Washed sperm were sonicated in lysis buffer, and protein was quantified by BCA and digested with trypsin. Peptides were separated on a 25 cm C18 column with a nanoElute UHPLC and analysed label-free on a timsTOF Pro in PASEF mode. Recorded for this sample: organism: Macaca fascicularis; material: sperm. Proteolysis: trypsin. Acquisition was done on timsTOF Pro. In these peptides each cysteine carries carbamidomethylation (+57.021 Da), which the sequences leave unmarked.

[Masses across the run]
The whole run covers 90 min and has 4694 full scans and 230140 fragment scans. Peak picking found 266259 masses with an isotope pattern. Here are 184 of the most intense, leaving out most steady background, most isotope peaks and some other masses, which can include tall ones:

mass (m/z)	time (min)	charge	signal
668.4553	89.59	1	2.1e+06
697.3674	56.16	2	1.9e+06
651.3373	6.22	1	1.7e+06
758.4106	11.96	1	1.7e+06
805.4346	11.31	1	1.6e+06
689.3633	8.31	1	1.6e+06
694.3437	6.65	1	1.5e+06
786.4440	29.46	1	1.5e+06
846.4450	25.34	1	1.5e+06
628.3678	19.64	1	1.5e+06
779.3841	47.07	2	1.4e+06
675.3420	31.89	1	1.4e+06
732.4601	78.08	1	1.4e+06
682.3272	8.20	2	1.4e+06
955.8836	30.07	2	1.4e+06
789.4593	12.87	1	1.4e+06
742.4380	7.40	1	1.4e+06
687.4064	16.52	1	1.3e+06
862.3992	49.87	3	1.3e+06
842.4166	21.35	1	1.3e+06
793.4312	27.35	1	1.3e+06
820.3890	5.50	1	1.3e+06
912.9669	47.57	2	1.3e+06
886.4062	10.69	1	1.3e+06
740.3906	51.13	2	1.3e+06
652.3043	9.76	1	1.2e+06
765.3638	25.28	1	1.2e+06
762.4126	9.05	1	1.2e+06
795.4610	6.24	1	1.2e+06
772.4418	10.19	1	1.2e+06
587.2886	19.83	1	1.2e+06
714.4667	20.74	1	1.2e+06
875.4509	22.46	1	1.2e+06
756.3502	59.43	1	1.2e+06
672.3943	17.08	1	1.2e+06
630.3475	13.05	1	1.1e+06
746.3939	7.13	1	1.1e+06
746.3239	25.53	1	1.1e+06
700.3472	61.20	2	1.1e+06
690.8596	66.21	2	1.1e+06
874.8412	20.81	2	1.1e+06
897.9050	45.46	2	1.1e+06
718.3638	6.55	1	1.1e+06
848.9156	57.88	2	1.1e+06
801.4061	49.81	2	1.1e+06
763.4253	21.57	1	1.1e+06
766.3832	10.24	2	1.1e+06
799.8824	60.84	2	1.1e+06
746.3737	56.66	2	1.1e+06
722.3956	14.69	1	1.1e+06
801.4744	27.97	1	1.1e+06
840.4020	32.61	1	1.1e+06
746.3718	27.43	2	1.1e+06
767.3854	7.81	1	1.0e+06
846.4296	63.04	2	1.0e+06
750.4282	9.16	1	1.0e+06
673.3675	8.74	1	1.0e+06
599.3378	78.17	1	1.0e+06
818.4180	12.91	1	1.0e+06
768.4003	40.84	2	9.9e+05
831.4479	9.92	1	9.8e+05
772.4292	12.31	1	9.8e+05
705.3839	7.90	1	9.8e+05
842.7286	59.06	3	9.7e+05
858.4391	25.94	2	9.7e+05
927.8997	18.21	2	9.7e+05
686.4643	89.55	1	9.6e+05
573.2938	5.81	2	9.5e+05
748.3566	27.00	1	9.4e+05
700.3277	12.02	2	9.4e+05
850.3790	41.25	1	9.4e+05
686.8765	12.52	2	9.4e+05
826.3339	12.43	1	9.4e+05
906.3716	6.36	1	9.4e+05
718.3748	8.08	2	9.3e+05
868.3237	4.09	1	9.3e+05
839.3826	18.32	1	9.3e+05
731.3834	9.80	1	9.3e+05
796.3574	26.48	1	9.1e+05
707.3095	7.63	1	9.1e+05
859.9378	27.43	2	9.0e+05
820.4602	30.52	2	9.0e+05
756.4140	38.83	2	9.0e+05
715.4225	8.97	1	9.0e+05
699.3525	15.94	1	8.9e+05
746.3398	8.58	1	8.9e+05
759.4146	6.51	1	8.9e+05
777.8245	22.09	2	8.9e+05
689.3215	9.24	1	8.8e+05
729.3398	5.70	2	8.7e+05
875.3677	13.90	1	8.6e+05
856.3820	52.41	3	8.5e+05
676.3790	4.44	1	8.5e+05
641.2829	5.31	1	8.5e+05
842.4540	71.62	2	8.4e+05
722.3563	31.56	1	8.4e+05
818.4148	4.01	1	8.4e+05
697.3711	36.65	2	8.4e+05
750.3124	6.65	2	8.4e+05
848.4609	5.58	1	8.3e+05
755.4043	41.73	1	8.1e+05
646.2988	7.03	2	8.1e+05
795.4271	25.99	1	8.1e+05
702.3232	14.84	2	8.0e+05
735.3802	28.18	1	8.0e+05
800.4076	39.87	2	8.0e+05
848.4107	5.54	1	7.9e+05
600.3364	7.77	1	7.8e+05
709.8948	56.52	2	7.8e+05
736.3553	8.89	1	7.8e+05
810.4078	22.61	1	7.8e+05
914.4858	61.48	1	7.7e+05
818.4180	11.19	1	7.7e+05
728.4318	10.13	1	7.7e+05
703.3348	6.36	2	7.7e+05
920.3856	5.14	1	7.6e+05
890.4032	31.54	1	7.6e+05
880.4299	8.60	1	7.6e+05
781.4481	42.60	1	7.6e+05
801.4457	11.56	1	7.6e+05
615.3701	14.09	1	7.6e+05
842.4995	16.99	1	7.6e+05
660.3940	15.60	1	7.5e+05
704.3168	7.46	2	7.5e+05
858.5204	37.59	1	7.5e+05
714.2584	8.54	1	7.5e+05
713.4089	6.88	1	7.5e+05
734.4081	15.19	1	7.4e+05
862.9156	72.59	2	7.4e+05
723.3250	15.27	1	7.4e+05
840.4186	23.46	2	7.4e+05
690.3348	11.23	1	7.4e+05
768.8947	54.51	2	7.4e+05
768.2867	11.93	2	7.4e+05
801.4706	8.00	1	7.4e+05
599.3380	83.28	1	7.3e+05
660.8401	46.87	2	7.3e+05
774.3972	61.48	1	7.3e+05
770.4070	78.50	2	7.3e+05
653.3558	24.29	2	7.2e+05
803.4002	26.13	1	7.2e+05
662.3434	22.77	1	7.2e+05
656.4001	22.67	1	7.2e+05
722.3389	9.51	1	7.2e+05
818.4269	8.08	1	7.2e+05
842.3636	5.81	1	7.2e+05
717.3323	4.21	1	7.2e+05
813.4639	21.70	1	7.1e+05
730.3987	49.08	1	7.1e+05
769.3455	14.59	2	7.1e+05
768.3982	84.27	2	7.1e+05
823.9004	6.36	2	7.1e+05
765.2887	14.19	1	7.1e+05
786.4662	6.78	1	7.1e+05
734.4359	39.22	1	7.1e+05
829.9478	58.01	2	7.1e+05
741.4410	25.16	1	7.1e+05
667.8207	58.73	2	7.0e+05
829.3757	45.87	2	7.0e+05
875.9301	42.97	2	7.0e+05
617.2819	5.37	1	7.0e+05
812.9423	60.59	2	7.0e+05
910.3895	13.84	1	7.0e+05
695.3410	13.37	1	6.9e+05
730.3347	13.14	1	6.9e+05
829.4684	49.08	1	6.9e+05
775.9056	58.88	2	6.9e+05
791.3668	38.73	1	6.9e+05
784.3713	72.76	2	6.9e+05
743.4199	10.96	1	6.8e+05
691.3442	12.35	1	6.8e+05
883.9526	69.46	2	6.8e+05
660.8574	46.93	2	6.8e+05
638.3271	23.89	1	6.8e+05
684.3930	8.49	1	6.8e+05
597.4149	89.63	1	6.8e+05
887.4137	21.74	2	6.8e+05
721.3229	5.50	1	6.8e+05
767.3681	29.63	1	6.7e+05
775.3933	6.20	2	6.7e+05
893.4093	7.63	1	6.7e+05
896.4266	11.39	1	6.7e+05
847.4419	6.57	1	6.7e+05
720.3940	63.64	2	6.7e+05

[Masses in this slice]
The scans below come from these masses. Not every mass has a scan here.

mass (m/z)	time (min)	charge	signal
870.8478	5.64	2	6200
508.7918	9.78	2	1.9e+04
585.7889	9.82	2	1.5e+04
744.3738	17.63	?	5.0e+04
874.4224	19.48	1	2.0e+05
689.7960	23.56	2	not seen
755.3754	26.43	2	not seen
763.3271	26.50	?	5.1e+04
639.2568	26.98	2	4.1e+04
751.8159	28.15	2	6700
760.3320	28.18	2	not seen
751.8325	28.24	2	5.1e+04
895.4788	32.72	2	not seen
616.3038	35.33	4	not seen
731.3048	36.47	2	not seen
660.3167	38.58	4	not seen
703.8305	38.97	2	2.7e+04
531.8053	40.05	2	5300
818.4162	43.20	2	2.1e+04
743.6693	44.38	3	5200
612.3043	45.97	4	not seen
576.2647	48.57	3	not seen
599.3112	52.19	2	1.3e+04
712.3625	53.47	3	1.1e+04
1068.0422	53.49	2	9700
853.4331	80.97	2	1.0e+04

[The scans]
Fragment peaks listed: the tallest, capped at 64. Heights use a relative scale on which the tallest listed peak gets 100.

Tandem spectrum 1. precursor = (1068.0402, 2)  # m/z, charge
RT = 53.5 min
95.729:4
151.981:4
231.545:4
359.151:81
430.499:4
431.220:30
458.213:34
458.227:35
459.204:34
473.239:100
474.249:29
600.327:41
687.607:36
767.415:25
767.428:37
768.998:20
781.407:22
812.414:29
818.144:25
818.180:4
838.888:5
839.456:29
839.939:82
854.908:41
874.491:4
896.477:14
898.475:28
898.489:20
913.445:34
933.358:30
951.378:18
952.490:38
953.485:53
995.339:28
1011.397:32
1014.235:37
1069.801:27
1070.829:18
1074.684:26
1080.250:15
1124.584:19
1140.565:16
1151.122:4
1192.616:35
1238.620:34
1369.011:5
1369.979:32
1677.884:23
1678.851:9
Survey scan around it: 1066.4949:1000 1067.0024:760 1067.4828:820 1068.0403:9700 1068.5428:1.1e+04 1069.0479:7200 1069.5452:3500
Suggested sequence: TEAGVPLVEVQDPVEVPSGGR - probable
Matched peaks: 473.24: y5; 1140.57: y11; 1677.88: y16; 839.46: y16(2+); 359.15: b4; 458.23: b5; 767.43: b8; 896.48: b9; 1238.62: b12

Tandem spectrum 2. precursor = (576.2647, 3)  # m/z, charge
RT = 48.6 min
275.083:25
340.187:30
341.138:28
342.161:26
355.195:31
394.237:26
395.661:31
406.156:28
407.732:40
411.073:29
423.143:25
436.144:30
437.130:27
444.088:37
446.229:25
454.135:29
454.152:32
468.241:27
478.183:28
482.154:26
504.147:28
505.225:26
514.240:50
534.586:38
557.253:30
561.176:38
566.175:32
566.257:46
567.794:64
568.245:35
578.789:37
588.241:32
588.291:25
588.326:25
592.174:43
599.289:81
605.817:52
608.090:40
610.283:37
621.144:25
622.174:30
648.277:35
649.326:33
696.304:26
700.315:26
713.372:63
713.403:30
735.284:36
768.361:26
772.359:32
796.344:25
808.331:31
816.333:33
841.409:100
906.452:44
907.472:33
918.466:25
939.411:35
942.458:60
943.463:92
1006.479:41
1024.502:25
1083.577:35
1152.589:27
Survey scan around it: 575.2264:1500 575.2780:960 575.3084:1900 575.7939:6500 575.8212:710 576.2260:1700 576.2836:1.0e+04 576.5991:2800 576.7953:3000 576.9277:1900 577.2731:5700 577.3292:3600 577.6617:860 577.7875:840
Suggested sequence: EADDSGPLTELEHWK - probable
Matched peaks: 599.29: y4; 841.41: y6; 942.46: y7; 1152.59: y9; 567.79: y9-H2O(2+)

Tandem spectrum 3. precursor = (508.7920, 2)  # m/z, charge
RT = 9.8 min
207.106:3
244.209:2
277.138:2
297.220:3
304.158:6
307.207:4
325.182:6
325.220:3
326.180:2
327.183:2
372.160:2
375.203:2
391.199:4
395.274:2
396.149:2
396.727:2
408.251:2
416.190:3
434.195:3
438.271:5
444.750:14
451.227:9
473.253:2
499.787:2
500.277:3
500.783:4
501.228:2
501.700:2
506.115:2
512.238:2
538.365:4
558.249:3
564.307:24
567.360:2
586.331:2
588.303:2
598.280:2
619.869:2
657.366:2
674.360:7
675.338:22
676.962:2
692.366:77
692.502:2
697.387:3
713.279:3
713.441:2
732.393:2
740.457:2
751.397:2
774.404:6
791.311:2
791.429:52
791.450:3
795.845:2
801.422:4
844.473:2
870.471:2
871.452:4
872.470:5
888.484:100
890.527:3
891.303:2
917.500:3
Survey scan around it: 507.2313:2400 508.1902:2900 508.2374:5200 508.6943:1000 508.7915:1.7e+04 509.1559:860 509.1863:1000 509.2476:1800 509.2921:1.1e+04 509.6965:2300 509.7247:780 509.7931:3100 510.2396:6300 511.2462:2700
Suggested sequence: KPVQIFER - confident
Matched peaks: 304.16: y2; 451.23: y3; 564.31: y4; 692.37: y5; 791.43: y6; 888.48: y7; 444.75: y7(2+); 325.22: b3; 434.20: y3-NH3; 674.36: y5-H2O; 675.34: y5-NH3; 774.40: y6-NH3; 870.47: y7-H2O; 871.45: y7-NH3; 307.21: b3-H2O; 499.79: parent-H2O(2+); 500.28: parent-NH3(2+); 325.18: int(PVQ)

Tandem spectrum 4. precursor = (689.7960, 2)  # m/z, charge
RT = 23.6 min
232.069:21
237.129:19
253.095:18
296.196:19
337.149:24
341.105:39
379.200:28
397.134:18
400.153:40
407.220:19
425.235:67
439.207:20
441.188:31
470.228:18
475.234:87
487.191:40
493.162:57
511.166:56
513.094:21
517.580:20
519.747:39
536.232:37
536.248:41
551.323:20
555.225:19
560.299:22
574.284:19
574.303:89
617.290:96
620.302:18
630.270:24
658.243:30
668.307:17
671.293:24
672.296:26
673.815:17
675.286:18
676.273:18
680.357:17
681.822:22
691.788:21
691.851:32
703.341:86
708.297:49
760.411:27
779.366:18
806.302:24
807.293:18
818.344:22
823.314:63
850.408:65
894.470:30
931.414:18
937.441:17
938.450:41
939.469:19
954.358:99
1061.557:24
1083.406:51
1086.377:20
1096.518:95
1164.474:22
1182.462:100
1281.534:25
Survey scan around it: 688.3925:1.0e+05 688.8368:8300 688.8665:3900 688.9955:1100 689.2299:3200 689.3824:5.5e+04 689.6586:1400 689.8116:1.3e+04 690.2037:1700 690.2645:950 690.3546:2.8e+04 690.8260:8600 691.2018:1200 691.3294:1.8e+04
Suggested sequence: (-17.03)-QNDTSFEVHYR - probable
Matched peaks: 475.23: y3; 574.30: y4; 703.34: y5; 850.41: y6; 937.44: y7; 519.75: y8(2+); 341.11: b3; 511.17: b5-H2O; 658.24: b6-H2O
Another precursor seems to contribute: PVVEMDGDEMTR (2+), giving 425.24: b4; 671.29: b6; 823.31: y7; 954.36: y8; 1182.46: y10; 1281.53: y11

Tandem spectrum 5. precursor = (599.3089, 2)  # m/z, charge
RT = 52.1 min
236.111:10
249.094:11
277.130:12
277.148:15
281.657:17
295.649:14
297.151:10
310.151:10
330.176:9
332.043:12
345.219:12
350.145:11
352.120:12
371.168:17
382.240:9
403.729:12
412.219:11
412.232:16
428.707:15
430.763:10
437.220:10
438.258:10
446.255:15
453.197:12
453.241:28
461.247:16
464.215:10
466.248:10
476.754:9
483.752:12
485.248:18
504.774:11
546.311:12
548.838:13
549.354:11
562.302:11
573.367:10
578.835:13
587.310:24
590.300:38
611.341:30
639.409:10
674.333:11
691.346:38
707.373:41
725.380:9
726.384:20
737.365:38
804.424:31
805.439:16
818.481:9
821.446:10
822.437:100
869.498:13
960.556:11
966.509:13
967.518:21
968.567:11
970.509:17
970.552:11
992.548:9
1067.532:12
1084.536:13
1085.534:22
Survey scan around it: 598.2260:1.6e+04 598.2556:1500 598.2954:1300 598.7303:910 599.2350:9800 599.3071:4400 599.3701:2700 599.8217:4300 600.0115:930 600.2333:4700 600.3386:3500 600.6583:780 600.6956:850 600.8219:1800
Suggested sequence: LDFPNIQHTL - possible
Matched peaks: 611.34: y5; 725.38: y6; 822.44: y7; 1084.54: y9; 707.37: y6-H2O; 804.42: y7-H2O; 476.75: y8-NH3(2+); 1067.53: y9-NH3; 590.30: parent-H2O(2+)

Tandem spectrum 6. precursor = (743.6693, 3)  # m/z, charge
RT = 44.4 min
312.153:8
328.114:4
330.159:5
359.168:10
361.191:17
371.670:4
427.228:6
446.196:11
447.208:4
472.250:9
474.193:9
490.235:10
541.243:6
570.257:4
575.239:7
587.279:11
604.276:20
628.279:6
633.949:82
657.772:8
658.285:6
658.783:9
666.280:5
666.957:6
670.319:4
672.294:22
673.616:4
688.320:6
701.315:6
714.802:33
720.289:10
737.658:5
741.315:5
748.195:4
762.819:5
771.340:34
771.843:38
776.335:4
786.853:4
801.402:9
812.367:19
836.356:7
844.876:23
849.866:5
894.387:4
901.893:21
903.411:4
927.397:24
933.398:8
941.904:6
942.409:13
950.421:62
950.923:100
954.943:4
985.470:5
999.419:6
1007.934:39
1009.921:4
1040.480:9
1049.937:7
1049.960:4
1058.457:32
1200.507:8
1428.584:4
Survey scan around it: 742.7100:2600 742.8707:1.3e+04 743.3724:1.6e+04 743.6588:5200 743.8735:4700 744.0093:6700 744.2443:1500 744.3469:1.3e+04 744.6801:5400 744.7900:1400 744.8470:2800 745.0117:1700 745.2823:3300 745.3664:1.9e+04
Suggested sequence: ITDPNFINNCLDAHNEWR - confident
Matched peaks: 361.19: y2; 490.24: y3; 604.28: y4; 812.37: y6; 927.40: y7; 1040.48: y8; 1200.51: y9; 657.77: y10(2+); 1428.58: y11; 714.80: y11(2+); 771.34: y12(2+); 844.88: y13(2+); 901.89: y14(2+); 950.42: y15(2+); 633.95: y15(3+); 1007.93: y16(2+); 672.29: y16(3+); 1058.46: y17(2+); 330.16: b3; 688.32: b6; 801.40: b7; 762.82: y12-NH3(2+); 836.36: y13-NH3(2+); 941.90: y15-NH3(2+); 999.42: y16-NH3(2+); 1049.94: y17-NH3(2+); 312.15: b3-H2O; 737.66: parent-H2O(3+); 359.17: int(PNF); 472.25: int(PNFI); 474.19: int(DPNF); 771.84: y12(2+) iso1; 950.92: y15(2+) iso1

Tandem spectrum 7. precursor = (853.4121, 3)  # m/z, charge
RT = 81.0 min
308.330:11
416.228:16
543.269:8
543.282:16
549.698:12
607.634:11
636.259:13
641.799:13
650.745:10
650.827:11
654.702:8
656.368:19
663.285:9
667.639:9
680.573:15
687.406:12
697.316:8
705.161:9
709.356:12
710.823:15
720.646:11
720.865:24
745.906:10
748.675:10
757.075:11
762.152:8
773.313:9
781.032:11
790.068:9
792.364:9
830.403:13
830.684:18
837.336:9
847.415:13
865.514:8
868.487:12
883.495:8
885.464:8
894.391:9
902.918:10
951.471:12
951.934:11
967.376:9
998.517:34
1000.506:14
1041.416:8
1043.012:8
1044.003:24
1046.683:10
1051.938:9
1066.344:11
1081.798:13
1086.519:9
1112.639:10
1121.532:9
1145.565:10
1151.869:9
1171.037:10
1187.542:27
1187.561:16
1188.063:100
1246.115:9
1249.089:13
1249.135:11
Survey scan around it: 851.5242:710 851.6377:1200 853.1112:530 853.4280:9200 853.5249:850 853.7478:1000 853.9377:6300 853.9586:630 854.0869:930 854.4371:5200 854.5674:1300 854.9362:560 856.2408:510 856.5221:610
Suggested sequence: ALSDSSTEFMHQIIDQVLQGGPGK - probable
Matched peaks: 543.28: y6; 656.37: y7; 883.50: y9; 998.52: y10; 1043.01: y19(2+); 1086.52: y20(2+); 1187.56: y22(2+); 951.93: b17(2+); 773.31: b8-H2O; 847.42: parent-H2O(3+)

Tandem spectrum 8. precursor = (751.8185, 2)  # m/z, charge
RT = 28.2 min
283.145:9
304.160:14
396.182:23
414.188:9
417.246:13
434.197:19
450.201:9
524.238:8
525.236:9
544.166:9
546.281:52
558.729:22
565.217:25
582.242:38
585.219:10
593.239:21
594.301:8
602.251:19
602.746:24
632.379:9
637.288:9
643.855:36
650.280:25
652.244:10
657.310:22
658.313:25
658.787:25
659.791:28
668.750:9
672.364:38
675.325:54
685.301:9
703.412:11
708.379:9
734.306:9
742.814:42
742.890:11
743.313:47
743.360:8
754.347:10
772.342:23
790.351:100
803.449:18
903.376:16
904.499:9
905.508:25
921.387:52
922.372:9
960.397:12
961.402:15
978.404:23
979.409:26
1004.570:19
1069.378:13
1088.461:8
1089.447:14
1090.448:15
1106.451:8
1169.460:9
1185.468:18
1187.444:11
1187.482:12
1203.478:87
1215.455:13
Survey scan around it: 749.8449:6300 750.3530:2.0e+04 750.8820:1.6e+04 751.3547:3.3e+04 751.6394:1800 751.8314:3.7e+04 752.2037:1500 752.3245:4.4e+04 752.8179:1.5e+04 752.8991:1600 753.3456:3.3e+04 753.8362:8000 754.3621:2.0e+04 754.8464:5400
Suggested sequence: DAIN(-17.03)QGMDEELER - likely; DAINQ(-17.03)GMDEELER - unlikely
The site of the modification is ambiguous.
Matched peaks (best match): 304.16: y2; 417.25: y3; 546.28: y4; 675.33: y5; 790.35: y6; 921.39: y7; 978.40: y8; 1106.45: y9; 1203.48: y10; 602.25: y10(2+); 658.79: y11(2+); 525.24: b5; 582.24: b6; 657.31: y5-H2O; 658.31: y5-NH3; 772.34: y6-H2O; 903.38: y7-H2O; 960.40: y8-H2O; 961.40: y8-NH3; 1088.46: y9-H2O; 1089.45: y9-NH3; 1185.47: y10-H2O; 593.24: y10-H2O(2+); 650.28: y11-NH3(2+); 685.30: y12-H2O(2+); 565.22: b6-NH3; 1069.38: b10-NH3; 742.81: parent-H2O(2+); 743.31: parent-NH3(2+); 396.18: int(IN(-17.03)QG); 979.41: y8 iso1; 1090.45: y9-NH3 iso1

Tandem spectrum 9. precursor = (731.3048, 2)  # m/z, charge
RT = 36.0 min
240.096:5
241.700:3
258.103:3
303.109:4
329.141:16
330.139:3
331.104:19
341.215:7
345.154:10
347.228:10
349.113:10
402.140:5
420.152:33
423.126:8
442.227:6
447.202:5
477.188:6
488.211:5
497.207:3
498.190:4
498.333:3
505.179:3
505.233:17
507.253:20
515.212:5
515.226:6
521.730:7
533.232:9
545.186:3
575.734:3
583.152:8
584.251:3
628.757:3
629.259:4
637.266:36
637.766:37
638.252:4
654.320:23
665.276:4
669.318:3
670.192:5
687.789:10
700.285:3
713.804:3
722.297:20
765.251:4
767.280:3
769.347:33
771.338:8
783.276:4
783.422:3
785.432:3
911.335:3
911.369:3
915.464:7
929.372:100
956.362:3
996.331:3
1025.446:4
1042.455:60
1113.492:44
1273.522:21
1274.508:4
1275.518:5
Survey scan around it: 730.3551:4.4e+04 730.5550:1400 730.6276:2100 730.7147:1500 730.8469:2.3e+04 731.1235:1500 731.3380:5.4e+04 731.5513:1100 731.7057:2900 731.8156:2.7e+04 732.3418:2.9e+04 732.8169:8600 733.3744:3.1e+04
Suggested sequence: STCALCDFCSLK - confident
Matched peaks: 347.23: y3; 507.25: y4; 654.32: y5; 769.35: y6; 929.37: y7; 1042.46: y8; 521.73: y8(2+); 1113.49: y9; 1273.52: y10; 637.27: y10(2+); 687.79: y11(2+); 349.11: b3; 420.15: b4; 533.23: b5; 911.37: y7-H2O; 628.76: y10-NH3(2+); 331.10: b3-H2O; 402.14: b4-H2O; 515.23: b5-H2O; 722.30: parent-H2O(2+); 345.15: int(CAL); 423.13: int(CDF); 629.26: y10-NH3(2+) iso1; 637.77: y10(2+) iso1

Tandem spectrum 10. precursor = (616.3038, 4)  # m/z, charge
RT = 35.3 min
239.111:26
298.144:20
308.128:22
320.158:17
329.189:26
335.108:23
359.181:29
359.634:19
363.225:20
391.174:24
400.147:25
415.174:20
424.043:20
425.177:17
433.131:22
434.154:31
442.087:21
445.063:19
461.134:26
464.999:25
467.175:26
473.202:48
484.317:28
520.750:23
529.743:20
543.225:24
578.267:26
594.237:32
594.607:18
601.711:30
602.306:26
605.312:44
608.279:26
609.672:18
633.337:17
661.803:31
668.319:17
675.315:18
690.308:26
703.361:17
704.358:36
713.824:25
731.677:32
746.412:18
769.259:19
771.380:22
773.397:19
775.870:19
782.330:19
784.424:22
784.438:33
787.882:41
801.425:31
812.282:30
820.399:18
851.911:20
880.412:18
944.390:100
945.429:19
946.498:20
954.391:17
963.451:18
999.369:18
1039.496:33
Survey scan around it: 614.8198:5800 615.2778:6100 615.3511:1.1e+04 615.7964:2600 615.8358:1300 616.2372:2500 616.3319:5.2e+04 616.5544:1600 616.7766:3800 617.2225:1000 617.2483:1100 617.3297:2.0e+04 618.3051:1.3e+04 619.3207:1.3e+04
Suggested sequence: RHPGM(+15.99)ADYIPVAVEHAIEPDTK - probable
Matched peaks: 773.40: y7; 1039.50: y9; 605.31: y11(2+); 703.36: y13(2+); 298.14: b5(2+); 391.17: b7(2+); 944.39: b8; 668.32: b18(3+); 602.31: b6-CH4SO; 363.23: a3

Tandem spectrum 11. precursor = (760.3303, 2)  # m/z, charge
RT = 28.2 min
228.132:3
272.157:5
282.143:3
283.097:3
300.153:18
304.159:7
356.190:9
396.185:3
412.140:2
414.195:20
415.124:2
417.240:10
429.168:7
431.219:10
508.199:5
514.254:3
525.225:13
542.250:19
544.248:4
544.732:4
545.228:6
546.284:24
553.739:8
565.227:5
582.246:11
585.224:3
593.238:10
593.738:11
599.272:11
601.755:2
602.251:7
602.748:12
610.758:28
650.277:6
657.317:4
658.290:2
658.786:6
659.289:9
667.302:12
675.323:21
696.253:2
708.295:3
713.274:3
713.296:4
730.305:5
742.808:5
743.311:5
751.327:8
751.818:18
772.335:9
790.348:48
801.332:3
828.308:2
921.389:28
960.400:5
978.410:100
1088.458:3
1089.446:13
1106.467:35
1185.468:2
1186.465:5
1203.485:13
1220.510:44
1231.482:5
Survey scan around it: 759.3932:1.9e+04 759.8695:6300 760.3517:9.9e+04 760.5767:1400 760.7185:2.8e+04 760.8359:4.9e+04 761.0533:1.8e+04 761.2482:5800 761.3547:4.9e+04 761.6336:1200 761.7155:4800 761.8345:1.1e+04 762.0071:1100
Suggested sequence: DAINQGMDEELER - confident
Matched peaks: 304.16: y2; 417.24: y3; 546.28: y4; 675.32: y5; 790.35: y6; 921.39: y7; 978.41: y8; 1106.47: y9; 553.74: y9(2+); 1220.51: y10; 610.76: y10(2+); 667.30: y11(2+); 300.15: b3; 414.20: b4; 542.25: b5; 599.27: b6; 730.31: b7; 657.32: y5-H2O; 772.34: y6-H2O; 960.40: y8-H2O; 1088.46: y9-H2O; 1089.45: y9-NH3; 544.73: y9-H2O(2+); 545.23: y9-NH3(2+); 1203.49: y10-NH3; 601.76: y10-H2O(2+); 602.25: y10-NH3(2+); 658.29: y11-H2O(2+); 658.79: y11-NH3(2+); 282.14: b3-H2O; 396.19: b4-H2O; 525.23: b5-NH3; 582.25: b6-NH3; 828.31: b8-NH3; 272.16: a3; 514.25: a5; 751.33: parent-H2O(2+); 751.82: parent-NH3(2+); 228.13: int(IN); 356.19: int(INQ); 659.29: y11-NH3(2+) iso1

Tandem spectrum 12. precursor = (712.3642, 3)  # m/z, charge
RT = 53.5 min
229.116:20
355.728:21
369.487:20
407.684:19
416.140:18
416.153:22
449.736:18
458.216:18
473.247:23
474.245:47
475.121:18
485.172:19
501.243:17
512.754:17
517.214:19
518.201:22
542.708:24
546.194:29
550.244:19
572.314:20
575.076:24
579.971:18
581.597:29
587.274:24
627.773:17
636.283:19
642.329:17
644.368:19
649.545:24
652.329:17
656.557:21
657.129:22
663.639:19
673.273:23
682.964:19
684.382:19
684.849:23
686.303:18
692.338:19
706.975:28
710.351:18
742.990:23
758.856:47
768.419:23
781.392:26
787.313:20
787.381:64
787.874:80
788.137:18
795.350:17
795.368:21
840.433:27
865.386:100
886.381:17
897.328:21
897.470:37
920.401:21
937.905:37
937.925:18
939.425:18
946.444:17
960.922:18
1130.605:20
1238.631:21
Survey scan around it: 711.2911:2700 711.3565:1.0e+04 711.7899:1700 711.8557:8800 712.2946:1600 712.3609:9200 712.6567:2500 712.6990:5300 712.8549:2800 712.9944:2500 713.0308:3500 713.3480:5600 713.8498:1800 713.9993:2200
Same neutral mass as scan 1, in a different charge state and at about the same time. Shared peaks include scan 1's b5, b12 and y5.
Suggested sequence: TEAGVPLVEVQDPVEVPSGGR - probable
Matched peaks: 473.25: y5; 572.31: y6; 897.47: y9; 684.85: y13(2+); 458.22: b5; 1238.63: b12

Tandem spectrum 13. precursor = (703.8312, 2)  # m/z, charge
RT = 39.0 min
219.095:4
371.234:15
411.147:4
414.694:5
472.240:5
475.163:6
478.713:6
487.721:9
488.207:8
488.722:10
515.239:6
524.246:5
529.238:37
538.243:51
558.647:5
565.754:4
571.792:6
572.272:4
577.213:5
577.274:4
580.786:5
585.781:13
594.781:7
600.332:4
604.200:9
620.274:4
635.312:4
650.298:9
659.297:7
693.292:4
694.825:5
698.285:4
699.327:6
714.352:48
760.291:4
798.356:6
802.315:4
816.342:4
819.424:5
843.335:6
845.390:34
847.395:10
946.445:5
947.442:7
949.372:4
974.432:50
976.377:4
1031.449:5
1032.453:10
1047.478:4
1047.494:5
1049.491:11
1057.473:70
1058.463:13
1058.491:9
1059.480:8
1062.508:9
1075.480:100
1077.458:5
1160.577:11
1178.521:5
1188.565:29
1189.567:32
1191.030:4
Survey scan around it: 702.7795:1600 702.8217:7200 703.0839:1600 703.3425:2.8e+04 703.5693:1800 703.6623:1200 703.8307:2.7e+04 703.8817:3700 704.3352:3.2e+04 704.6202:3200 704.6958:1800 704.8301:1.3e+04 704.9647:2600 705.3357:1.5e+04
Suggested sequence: TIRPMDMETIEA - confident
Matched peaks: 219.10: y2; 371.23: b3; 714.35: b6; 845.39: b7; 974.43: b8; 487.72: b8(2+); 1075.48: b9; 538.24: b9(2+); 1188.57: b10; 594.78: b10(2+); 478.71: b8-H2O(2+); 1057.47: b9-H2O; 529.24: b9-H2O(2+); 585.78: b10-H2O(2+); 650.30: b11-H2O(2+); 1047.48: a9; 694.83: parent-H2O(2+); 475.16: int(PMDM); 604.20: int(PMDME); 1189.57: b10 iso1

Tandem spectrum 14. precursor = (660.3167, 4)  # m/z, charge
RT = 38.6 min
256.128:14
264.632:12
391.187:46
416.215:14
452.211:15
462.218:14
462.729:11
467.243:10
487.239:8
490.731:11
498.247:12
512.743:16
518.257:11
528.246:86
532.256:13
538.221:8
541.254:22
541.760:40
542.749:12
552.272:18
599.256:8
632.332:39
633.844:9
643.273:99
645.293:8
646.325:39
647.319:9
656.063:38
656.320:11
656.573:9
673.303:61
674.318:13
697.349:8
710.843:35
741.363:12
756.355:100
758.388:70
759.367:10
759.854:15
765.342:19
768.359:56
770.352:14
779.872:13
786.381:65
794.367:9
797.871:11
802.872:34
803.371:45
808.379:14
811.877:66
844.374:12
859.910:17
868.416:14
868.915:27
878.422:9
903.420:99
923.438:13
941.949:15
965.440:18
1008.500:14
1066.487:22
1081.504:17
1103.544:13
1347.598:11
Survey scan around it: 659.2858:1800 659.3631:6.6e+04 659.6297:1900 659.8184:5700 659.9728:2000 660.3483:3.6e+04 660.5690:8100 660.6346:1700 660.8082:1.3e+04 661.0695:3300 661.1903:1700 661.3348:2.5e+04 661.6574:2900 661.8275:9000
Suggested sequence: RAEVCGIHTGPLEDSLFLDHSER - confident
Matched peaks: 391.19: y3; 528.25: y4; 264.63: y4(2+); 643.27: y5; 756.36: y6; 903.42: y7; 452.21: y7(2+); 1103.54: y9; 552.27: y9(2+); 1347.60: y11; 674.32: y11(2+); 673.30: b6; 786.38: b7; 923.44: b8; 462.22: b8(2+); 512.74: b9(2+); 1081.50: b10; 541.25: b10(2+); 646.33: b12(2+); 710.84: b13(2+); 768.36: b14(2+); 811.88: b15(2+); 868.42: b16(2+); 941.95: b17(2+); 770.35: y13-H2O(2+); 599.26: b5-NH3; 532.26: b10-H2O(2+); 759.37: b14-H2O(2+); 759.85: b14-NH3(2+); 802.87: b15-H2O(2+); 803.37: b15-NH3(2+); 859.91: b16-NH3(2+); 758.39: a7; 656.06: parent-NH3(4+); 256.13: int(TGP); 656.32: parent-NH3(4+) iso1; 656.57: parent-NH3(4+) iso2; 868.92: b16(2+) iso1

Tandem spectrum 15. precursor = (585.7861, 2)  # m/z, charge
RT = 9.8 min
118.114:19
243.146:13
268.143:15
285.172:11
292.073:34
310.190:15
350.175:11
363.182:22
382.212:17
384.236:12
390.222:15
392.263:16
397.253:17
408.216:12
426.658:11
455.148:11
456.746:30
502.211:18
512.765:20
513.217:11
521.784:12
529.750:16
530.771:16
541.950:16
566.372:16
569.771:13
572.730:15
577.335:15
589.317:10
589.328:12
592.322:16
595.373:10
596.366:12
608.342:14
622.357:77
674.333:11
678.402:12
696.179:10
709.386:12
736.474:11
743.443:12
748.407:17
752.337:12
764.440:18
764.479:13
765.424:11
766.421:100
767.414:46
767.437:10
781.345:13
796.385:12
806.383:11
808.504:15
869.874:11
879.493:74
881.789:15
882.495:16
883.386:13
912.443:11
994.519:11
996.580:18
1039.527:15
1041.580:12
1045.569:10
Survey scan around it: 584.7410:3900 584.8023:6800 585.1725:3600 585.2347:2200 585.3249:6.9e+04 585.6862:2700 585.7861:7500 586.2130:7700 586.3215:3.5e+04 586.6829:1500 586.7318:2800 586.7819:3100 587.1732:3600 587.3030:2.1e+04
Suggested sequence: MCLGSPQHLK - confident
Matched peaks: 397.25: y3; 622.36: y5; 709.39: y6; 766.42: y7; 879.49: y8; 1039.53: y9; 292.07: b2; 748.41: y7-H2O

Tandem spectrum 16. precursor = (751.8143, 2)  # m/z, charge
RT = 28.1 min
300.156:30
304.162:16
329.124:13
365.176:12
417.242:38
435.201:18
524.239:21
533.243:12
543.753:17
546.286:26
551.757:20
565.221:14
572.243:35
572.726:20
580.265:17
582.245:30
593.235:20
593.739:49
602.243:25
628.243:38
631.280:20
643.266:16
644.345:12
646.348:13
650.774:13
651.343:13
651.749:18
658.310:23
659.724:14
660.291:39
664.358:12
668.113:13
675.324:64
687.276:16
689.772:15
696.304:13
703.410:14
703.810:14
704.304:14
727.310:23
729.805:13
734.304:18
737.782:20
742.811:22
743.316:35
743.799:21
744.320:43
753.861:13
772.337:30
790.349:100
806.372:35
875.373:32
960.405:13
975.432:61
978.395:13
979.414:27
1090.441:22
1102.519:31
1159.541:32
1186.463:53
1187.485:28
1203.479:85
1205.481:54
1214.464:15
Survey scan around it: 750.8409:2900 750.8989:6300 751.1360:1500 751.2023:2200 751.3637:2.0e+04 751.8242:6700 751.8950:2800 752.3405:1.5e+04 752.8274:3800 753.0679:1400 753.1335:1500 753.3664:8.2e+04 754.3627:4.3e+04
Suggested sequence: DAIN(-17.03)QGMDEELER - possible; DAINQ(-17.03)GMDEELER - unlikely
The site of the modification is ambiguous.
Matched peaks (best match): 304.16: y2; 417.24: y3; 546.29: y4; 675.32: y5; 790.35: y6; 978.40: y8; 1203.48: y10; 602.24: y10(2+); 300.16: b3; 582.25: b6; 658.31: y5-NH3; 772.34: y6-H2O; 960.41: y8-H2O; 1186.46: y10-NH3; 593.24: y10-H2O(2+); 593.74: y10-NH3(2+); 565.22: b6-NH3; 742.81: parent-H2O(2+); 743.32: parent-NH3(2+)

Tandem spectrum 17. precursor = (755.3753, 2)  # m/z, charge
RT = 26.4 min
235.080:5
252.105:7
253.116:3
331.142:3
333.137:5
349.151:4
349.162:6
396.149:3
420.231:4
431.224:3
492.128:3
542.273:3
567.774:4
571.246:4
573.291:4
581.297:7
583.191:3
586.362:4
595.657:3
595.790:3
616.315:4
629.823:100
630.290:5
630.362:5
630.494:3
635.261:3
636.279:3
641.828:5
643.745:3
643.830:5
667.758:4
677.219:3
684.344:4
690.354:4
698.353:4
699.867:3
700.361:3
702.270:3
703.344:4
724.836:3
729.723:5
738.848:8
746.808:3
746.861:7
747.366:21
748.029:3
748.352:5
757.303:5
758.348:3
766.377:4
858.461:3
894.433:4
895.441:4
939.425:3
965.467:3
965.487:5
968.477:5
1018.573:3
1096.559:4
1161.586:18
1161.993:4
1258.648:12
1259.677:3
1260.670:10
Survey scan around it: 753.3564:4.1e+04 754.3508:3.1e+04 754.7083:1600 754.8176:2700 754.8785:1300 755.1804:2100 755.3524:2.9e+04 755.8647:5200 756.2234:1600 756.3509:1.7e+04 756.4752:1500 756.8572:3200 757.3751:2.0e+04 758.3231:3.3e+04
Suggested sequence: NHPPVAGAIYWER - confident
Matched peaks: 766.38: y5; 894.43: y7; 965.47: y8; 1161.59: y10; 581.30: y10(2+); 1258.65: y11; 629.82: y11(2+); 698.35: y12(2+); 252.11: b2; 349.16: b3; 616.32: b6; 235.08: b2-NH3; 331.14: b3-H2O; 746.86: parent-NH3(2+)

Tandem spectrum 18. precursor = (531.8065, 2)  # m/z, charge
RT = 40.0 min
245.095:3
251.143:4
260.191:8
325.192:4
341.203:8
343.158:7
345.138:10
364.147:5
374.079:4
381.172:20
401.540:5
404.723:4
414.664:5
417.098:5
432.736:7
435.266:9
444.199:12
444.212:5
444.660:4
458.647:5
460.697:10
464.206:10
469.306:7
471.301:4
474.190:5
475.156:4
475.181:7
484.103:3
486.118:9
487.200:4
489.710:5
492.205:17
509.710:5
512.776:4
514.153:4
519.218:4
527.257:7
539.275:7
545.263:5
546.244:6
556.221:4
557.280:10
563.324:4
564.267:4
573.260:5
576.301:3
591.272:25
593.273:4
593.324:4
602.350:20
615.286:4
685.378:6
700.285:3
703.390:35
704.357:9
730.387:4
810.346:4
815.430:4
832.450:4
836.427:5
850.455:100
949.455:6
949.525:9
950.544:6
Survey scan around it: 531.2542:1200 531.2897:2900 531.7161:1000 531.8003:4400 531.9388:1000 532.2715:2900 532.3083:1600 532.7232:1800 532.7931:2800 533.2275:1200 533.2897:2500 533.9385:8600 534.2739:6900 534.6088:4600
Suggested sequence: LVFTDQVLK - likely; IVFTDQVLK - unlikely
Mass alone cannot separate the I and L versions.
Matched peaks (best match): 260.19: y2; 602.35: y5; 703.39: y6; 850.46: y7; 949.53: y8; 576.30: b5; 704.36: b6; 469.31: y4-H2O; 685.38: y6-H2O; 832.45: y7-H2O; 343.16: int(DQV); 345.14: int(TDQ); 364.15: int(FTD); 492.21: int(FTDQ)

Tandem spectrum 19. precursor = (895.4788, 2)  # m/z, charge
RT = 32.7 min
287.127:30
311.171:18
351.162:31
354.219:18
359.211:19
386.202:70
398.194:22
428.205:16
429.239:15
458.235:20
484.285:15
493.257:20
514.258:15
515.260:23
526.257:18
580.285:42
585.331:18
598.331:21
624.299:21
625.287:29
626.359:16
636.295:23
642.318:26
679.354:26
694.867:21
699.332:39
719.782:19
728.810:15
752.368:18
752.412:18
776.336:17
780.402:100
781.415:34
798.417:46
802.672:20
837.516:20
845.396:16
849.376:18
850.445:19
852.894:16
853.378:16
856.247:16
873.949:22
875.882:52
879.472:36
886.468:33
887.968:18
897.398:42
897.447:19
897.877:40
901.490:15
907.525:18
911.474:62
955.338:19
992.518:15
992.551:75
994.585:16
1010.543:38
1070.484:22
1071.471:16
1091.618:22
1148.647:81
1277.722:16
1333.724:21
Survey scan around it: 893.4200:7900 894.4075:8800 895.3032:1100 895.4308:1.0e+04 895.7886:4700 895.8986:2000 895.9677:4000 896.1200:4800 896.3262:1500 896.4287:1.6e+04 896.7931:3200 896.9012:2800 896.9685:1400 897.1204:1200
Suggested sequence: EAVREGRPPEPTPAKR - possible
Matched peaks: 992.55: y9; 1148.65: y10; 642.32: b6; 798.42: b7; 992.52: b9; 781.42: y7-NH3; 624.30: b6-H2O; 625.29: b6-NH3; 780.40: b7-H2O; 886.47: parent-H2O(2+)

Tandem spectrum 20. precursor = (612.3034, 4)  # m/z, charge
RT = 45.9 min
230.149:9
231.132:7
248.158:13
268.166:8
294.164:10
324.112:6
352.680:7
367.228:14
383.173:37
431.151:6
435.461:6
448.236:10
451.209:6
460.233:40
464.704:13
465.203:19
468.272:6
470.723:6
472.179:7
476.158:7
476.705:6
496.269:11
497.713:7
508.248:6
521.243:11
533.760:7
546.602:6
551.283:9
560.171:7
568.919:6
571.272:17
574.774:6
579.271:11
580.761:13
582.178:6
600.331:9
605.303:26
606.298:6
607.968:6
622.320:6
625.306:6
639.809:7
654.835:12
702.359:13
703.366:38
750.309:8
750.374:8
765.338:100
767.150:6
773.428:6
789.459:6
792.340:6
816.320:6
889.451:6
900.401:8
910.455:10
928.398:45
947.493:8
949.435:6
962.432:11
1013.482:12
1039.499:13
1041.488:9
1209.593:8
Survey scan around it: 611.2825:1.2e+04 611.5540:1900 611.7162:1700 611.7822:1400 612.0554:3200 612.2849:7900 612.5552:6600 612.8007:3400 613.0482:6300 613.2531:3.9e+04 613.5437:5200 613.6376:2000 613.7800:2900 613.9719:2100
Compared with scan 10, the neutral mass is about 16.00 Da lighter. Recurring here: that scan's y9, y11(2+) and y13(2+). Shifted by that mass, divided by the ion's charge: scan 10's b7(2+) to 383.17, b8 to 928.40.
Suggested sequence: RHPGMADYIPVAVEHAIEPDTK - confident
Matched peaks: 248.16: y2; 460.23: y4; 702.36: y6; 910.46: y8; 1039.50: y9; 1209.59: y11; 605.30: y11(2+); 703.37: y13(2+); 294.16: b2; 448.24: b4; 579.27: b5; 765.34: b7; 383.17: b7(2+); 928.40: b8; 464.70: b8(2+); 1041.49: b9; 521.24: b9(2+); 230.15: y2-H2O; 231.13: y2-NH3; 571.27: y5-H2O; 551.28: a5; 900.40: a8; 1013.48: a9; 367.23: int(PVAV); 472.18: int(PGMAD); 496.27: int(PVAVE)

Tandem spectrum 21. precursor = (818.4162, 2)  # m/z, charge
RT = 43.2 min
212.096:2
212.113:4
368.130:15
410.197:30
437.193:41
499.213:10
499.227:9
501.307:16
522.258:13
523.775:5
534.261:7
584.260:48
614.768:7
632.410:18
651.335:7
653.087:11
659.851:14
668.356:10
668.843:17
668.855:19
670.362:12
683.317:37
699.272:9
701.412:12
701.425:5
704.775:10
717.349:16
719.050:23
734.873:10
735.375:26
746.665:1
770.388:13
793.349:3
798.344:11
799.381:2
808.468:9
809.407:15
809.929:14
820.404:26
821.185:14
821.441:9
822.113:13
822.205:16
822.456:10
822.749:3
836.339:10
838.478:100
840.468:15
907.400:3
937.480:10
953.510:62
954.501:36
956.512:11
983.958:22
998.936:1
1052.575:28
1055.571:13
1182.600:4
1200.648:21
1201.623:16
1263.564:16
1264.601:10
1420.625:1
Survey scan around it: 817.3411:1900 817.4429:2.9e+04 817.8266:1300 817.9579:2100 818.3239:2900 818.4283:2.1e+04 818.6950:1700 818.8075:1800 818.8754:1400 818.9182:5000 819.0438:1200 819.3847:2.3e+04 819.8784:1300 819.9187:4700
Suggested sequence: PAMHFVDHSLQVVR - confident
Matched peaks: 501.31: y4; 701.43: y6; 838.48: y7; 953.51: y8; 1052.58: y9; 668.86: y11(2+); 437.19: b4; 584.26: b5; 798.34: b7; 659.85: y11-H2O(2+); 809.41: parent-H2O(2+); 499.23: int(HFVD)

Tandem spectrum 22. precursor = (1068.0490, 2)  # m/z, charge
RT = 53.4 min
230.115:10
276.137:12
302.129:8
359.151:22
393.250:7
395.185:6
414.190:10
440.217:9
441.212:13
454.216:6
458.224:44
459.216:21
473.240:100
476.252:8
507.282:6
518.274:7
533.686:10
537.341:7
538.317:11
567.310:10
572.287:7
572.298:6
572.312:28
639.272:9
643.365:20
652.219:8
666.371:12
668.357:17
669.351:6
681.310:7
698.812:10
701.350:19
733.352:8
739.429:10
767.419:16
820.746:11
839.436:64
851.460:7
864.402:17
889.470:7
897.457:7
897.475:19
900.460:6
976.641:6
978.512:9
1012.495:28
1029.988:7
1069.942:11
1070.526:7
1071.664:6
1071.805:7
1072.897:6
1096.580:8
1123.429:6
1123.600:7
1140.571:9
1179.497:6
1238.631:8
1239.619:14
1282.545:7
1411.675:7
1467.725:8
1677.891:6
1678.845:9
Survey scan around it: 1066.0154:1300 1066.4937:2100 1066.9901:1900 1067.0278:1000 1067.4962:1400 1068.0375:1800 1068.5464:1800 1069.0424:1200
Same neutral mass as scan 12, in a different charge state and at about the same time. Recurring here: scan 12's b5, b12, y5, y6 and y9.
Suggested sequence: TEAGVPLVEVQDPVEVPSGGR - confident
Matched peaks: 473.24: y5; 572.31: y6; 701.35: y7; 897.48: y9; 1012.50: y10; 1140.57: y11; 1239.62: y12; 1467.73: y14; 1677.89: y16; 839.44: y16(2+); 302.13: b3; 359.15: b4; 458.22: b5; 668.36: b7; 767.42: b8; 1123.60: b11; 1238.63: b12; 440.22: b5-H2O; 739.43: a8; 538.32: int(PLVEV)

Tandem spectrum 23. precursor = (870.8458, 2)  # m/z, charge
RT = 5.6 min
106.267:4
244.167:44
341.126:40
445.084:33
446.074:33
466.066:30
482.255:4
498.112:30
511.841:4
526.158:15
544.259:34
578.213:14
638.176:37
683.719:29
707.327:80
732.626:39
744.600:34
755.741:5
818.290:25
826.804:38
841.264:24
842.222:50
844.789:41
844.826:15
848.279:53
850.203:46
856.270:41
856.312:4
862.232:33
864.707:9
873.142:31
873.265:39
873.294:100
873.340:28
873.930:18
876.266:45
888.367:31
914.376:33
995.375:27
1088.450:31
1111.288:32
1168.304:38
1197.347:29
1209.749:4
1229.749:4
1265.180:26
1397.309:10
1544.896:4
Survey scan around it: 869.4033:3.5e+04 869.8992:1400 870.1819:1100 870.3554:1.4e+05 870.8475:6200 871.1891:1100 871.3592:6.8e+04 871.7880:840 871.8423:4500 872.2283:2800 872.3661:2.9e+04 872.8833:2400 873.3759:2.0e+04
Suggested sequence: unidentified

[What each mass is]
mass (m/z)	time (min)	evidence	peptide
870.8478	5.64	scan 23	no label
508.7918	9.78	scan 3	KPVQIFER
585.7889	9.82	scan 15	MCLGSPQHLK
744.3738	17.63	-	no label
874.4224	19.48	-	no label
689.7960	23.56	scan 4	(-17.03)-QNDTSFEVHYR
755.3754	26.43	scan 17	NHPPVAGAIYWER
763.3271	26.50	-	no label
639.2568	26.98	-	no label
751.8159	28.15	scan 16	DAIN(-17.03)QGMDEELER (only a guess)
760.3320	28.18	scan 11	DAINQGMDEELER
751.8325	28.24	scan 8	DAIN(-17.03)QGMDEELER (uncertain)
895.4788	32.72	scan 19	EAVREGRPPEPTPAKR (uncertain)
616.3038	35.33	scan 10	RHPGM(+15.99)ADYIPVAVEHAIEPDTK
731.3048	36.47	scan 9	STCALCDFCSLK
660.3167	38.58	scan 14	RAEVCGIHTGPLEDSLFLDHSER
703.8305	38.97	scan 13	TIRPMDMETIEA
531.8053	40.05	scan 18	LVFTDQVLK (I or L uncertain)
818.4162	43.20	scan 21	PAMHFVDHSLQVVR
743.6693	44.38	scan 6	ITDPNFINNCLDAHNEWR
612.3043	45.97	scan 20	RHPGMADYIPVAVEHAIEPDTK
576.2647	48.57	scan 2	EADDSGPLTELEHWK
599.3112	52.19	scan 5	LDFPNIQHTL (uncertain)
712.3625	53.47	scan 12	TEAGVPLVEVQDPVEVPSGGR
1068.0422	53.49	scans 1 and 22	TEAGVPLVEVQDPVEVPSGGR
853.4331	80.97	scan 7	ALSDSSTEFMHQIIDQVLQGGPGK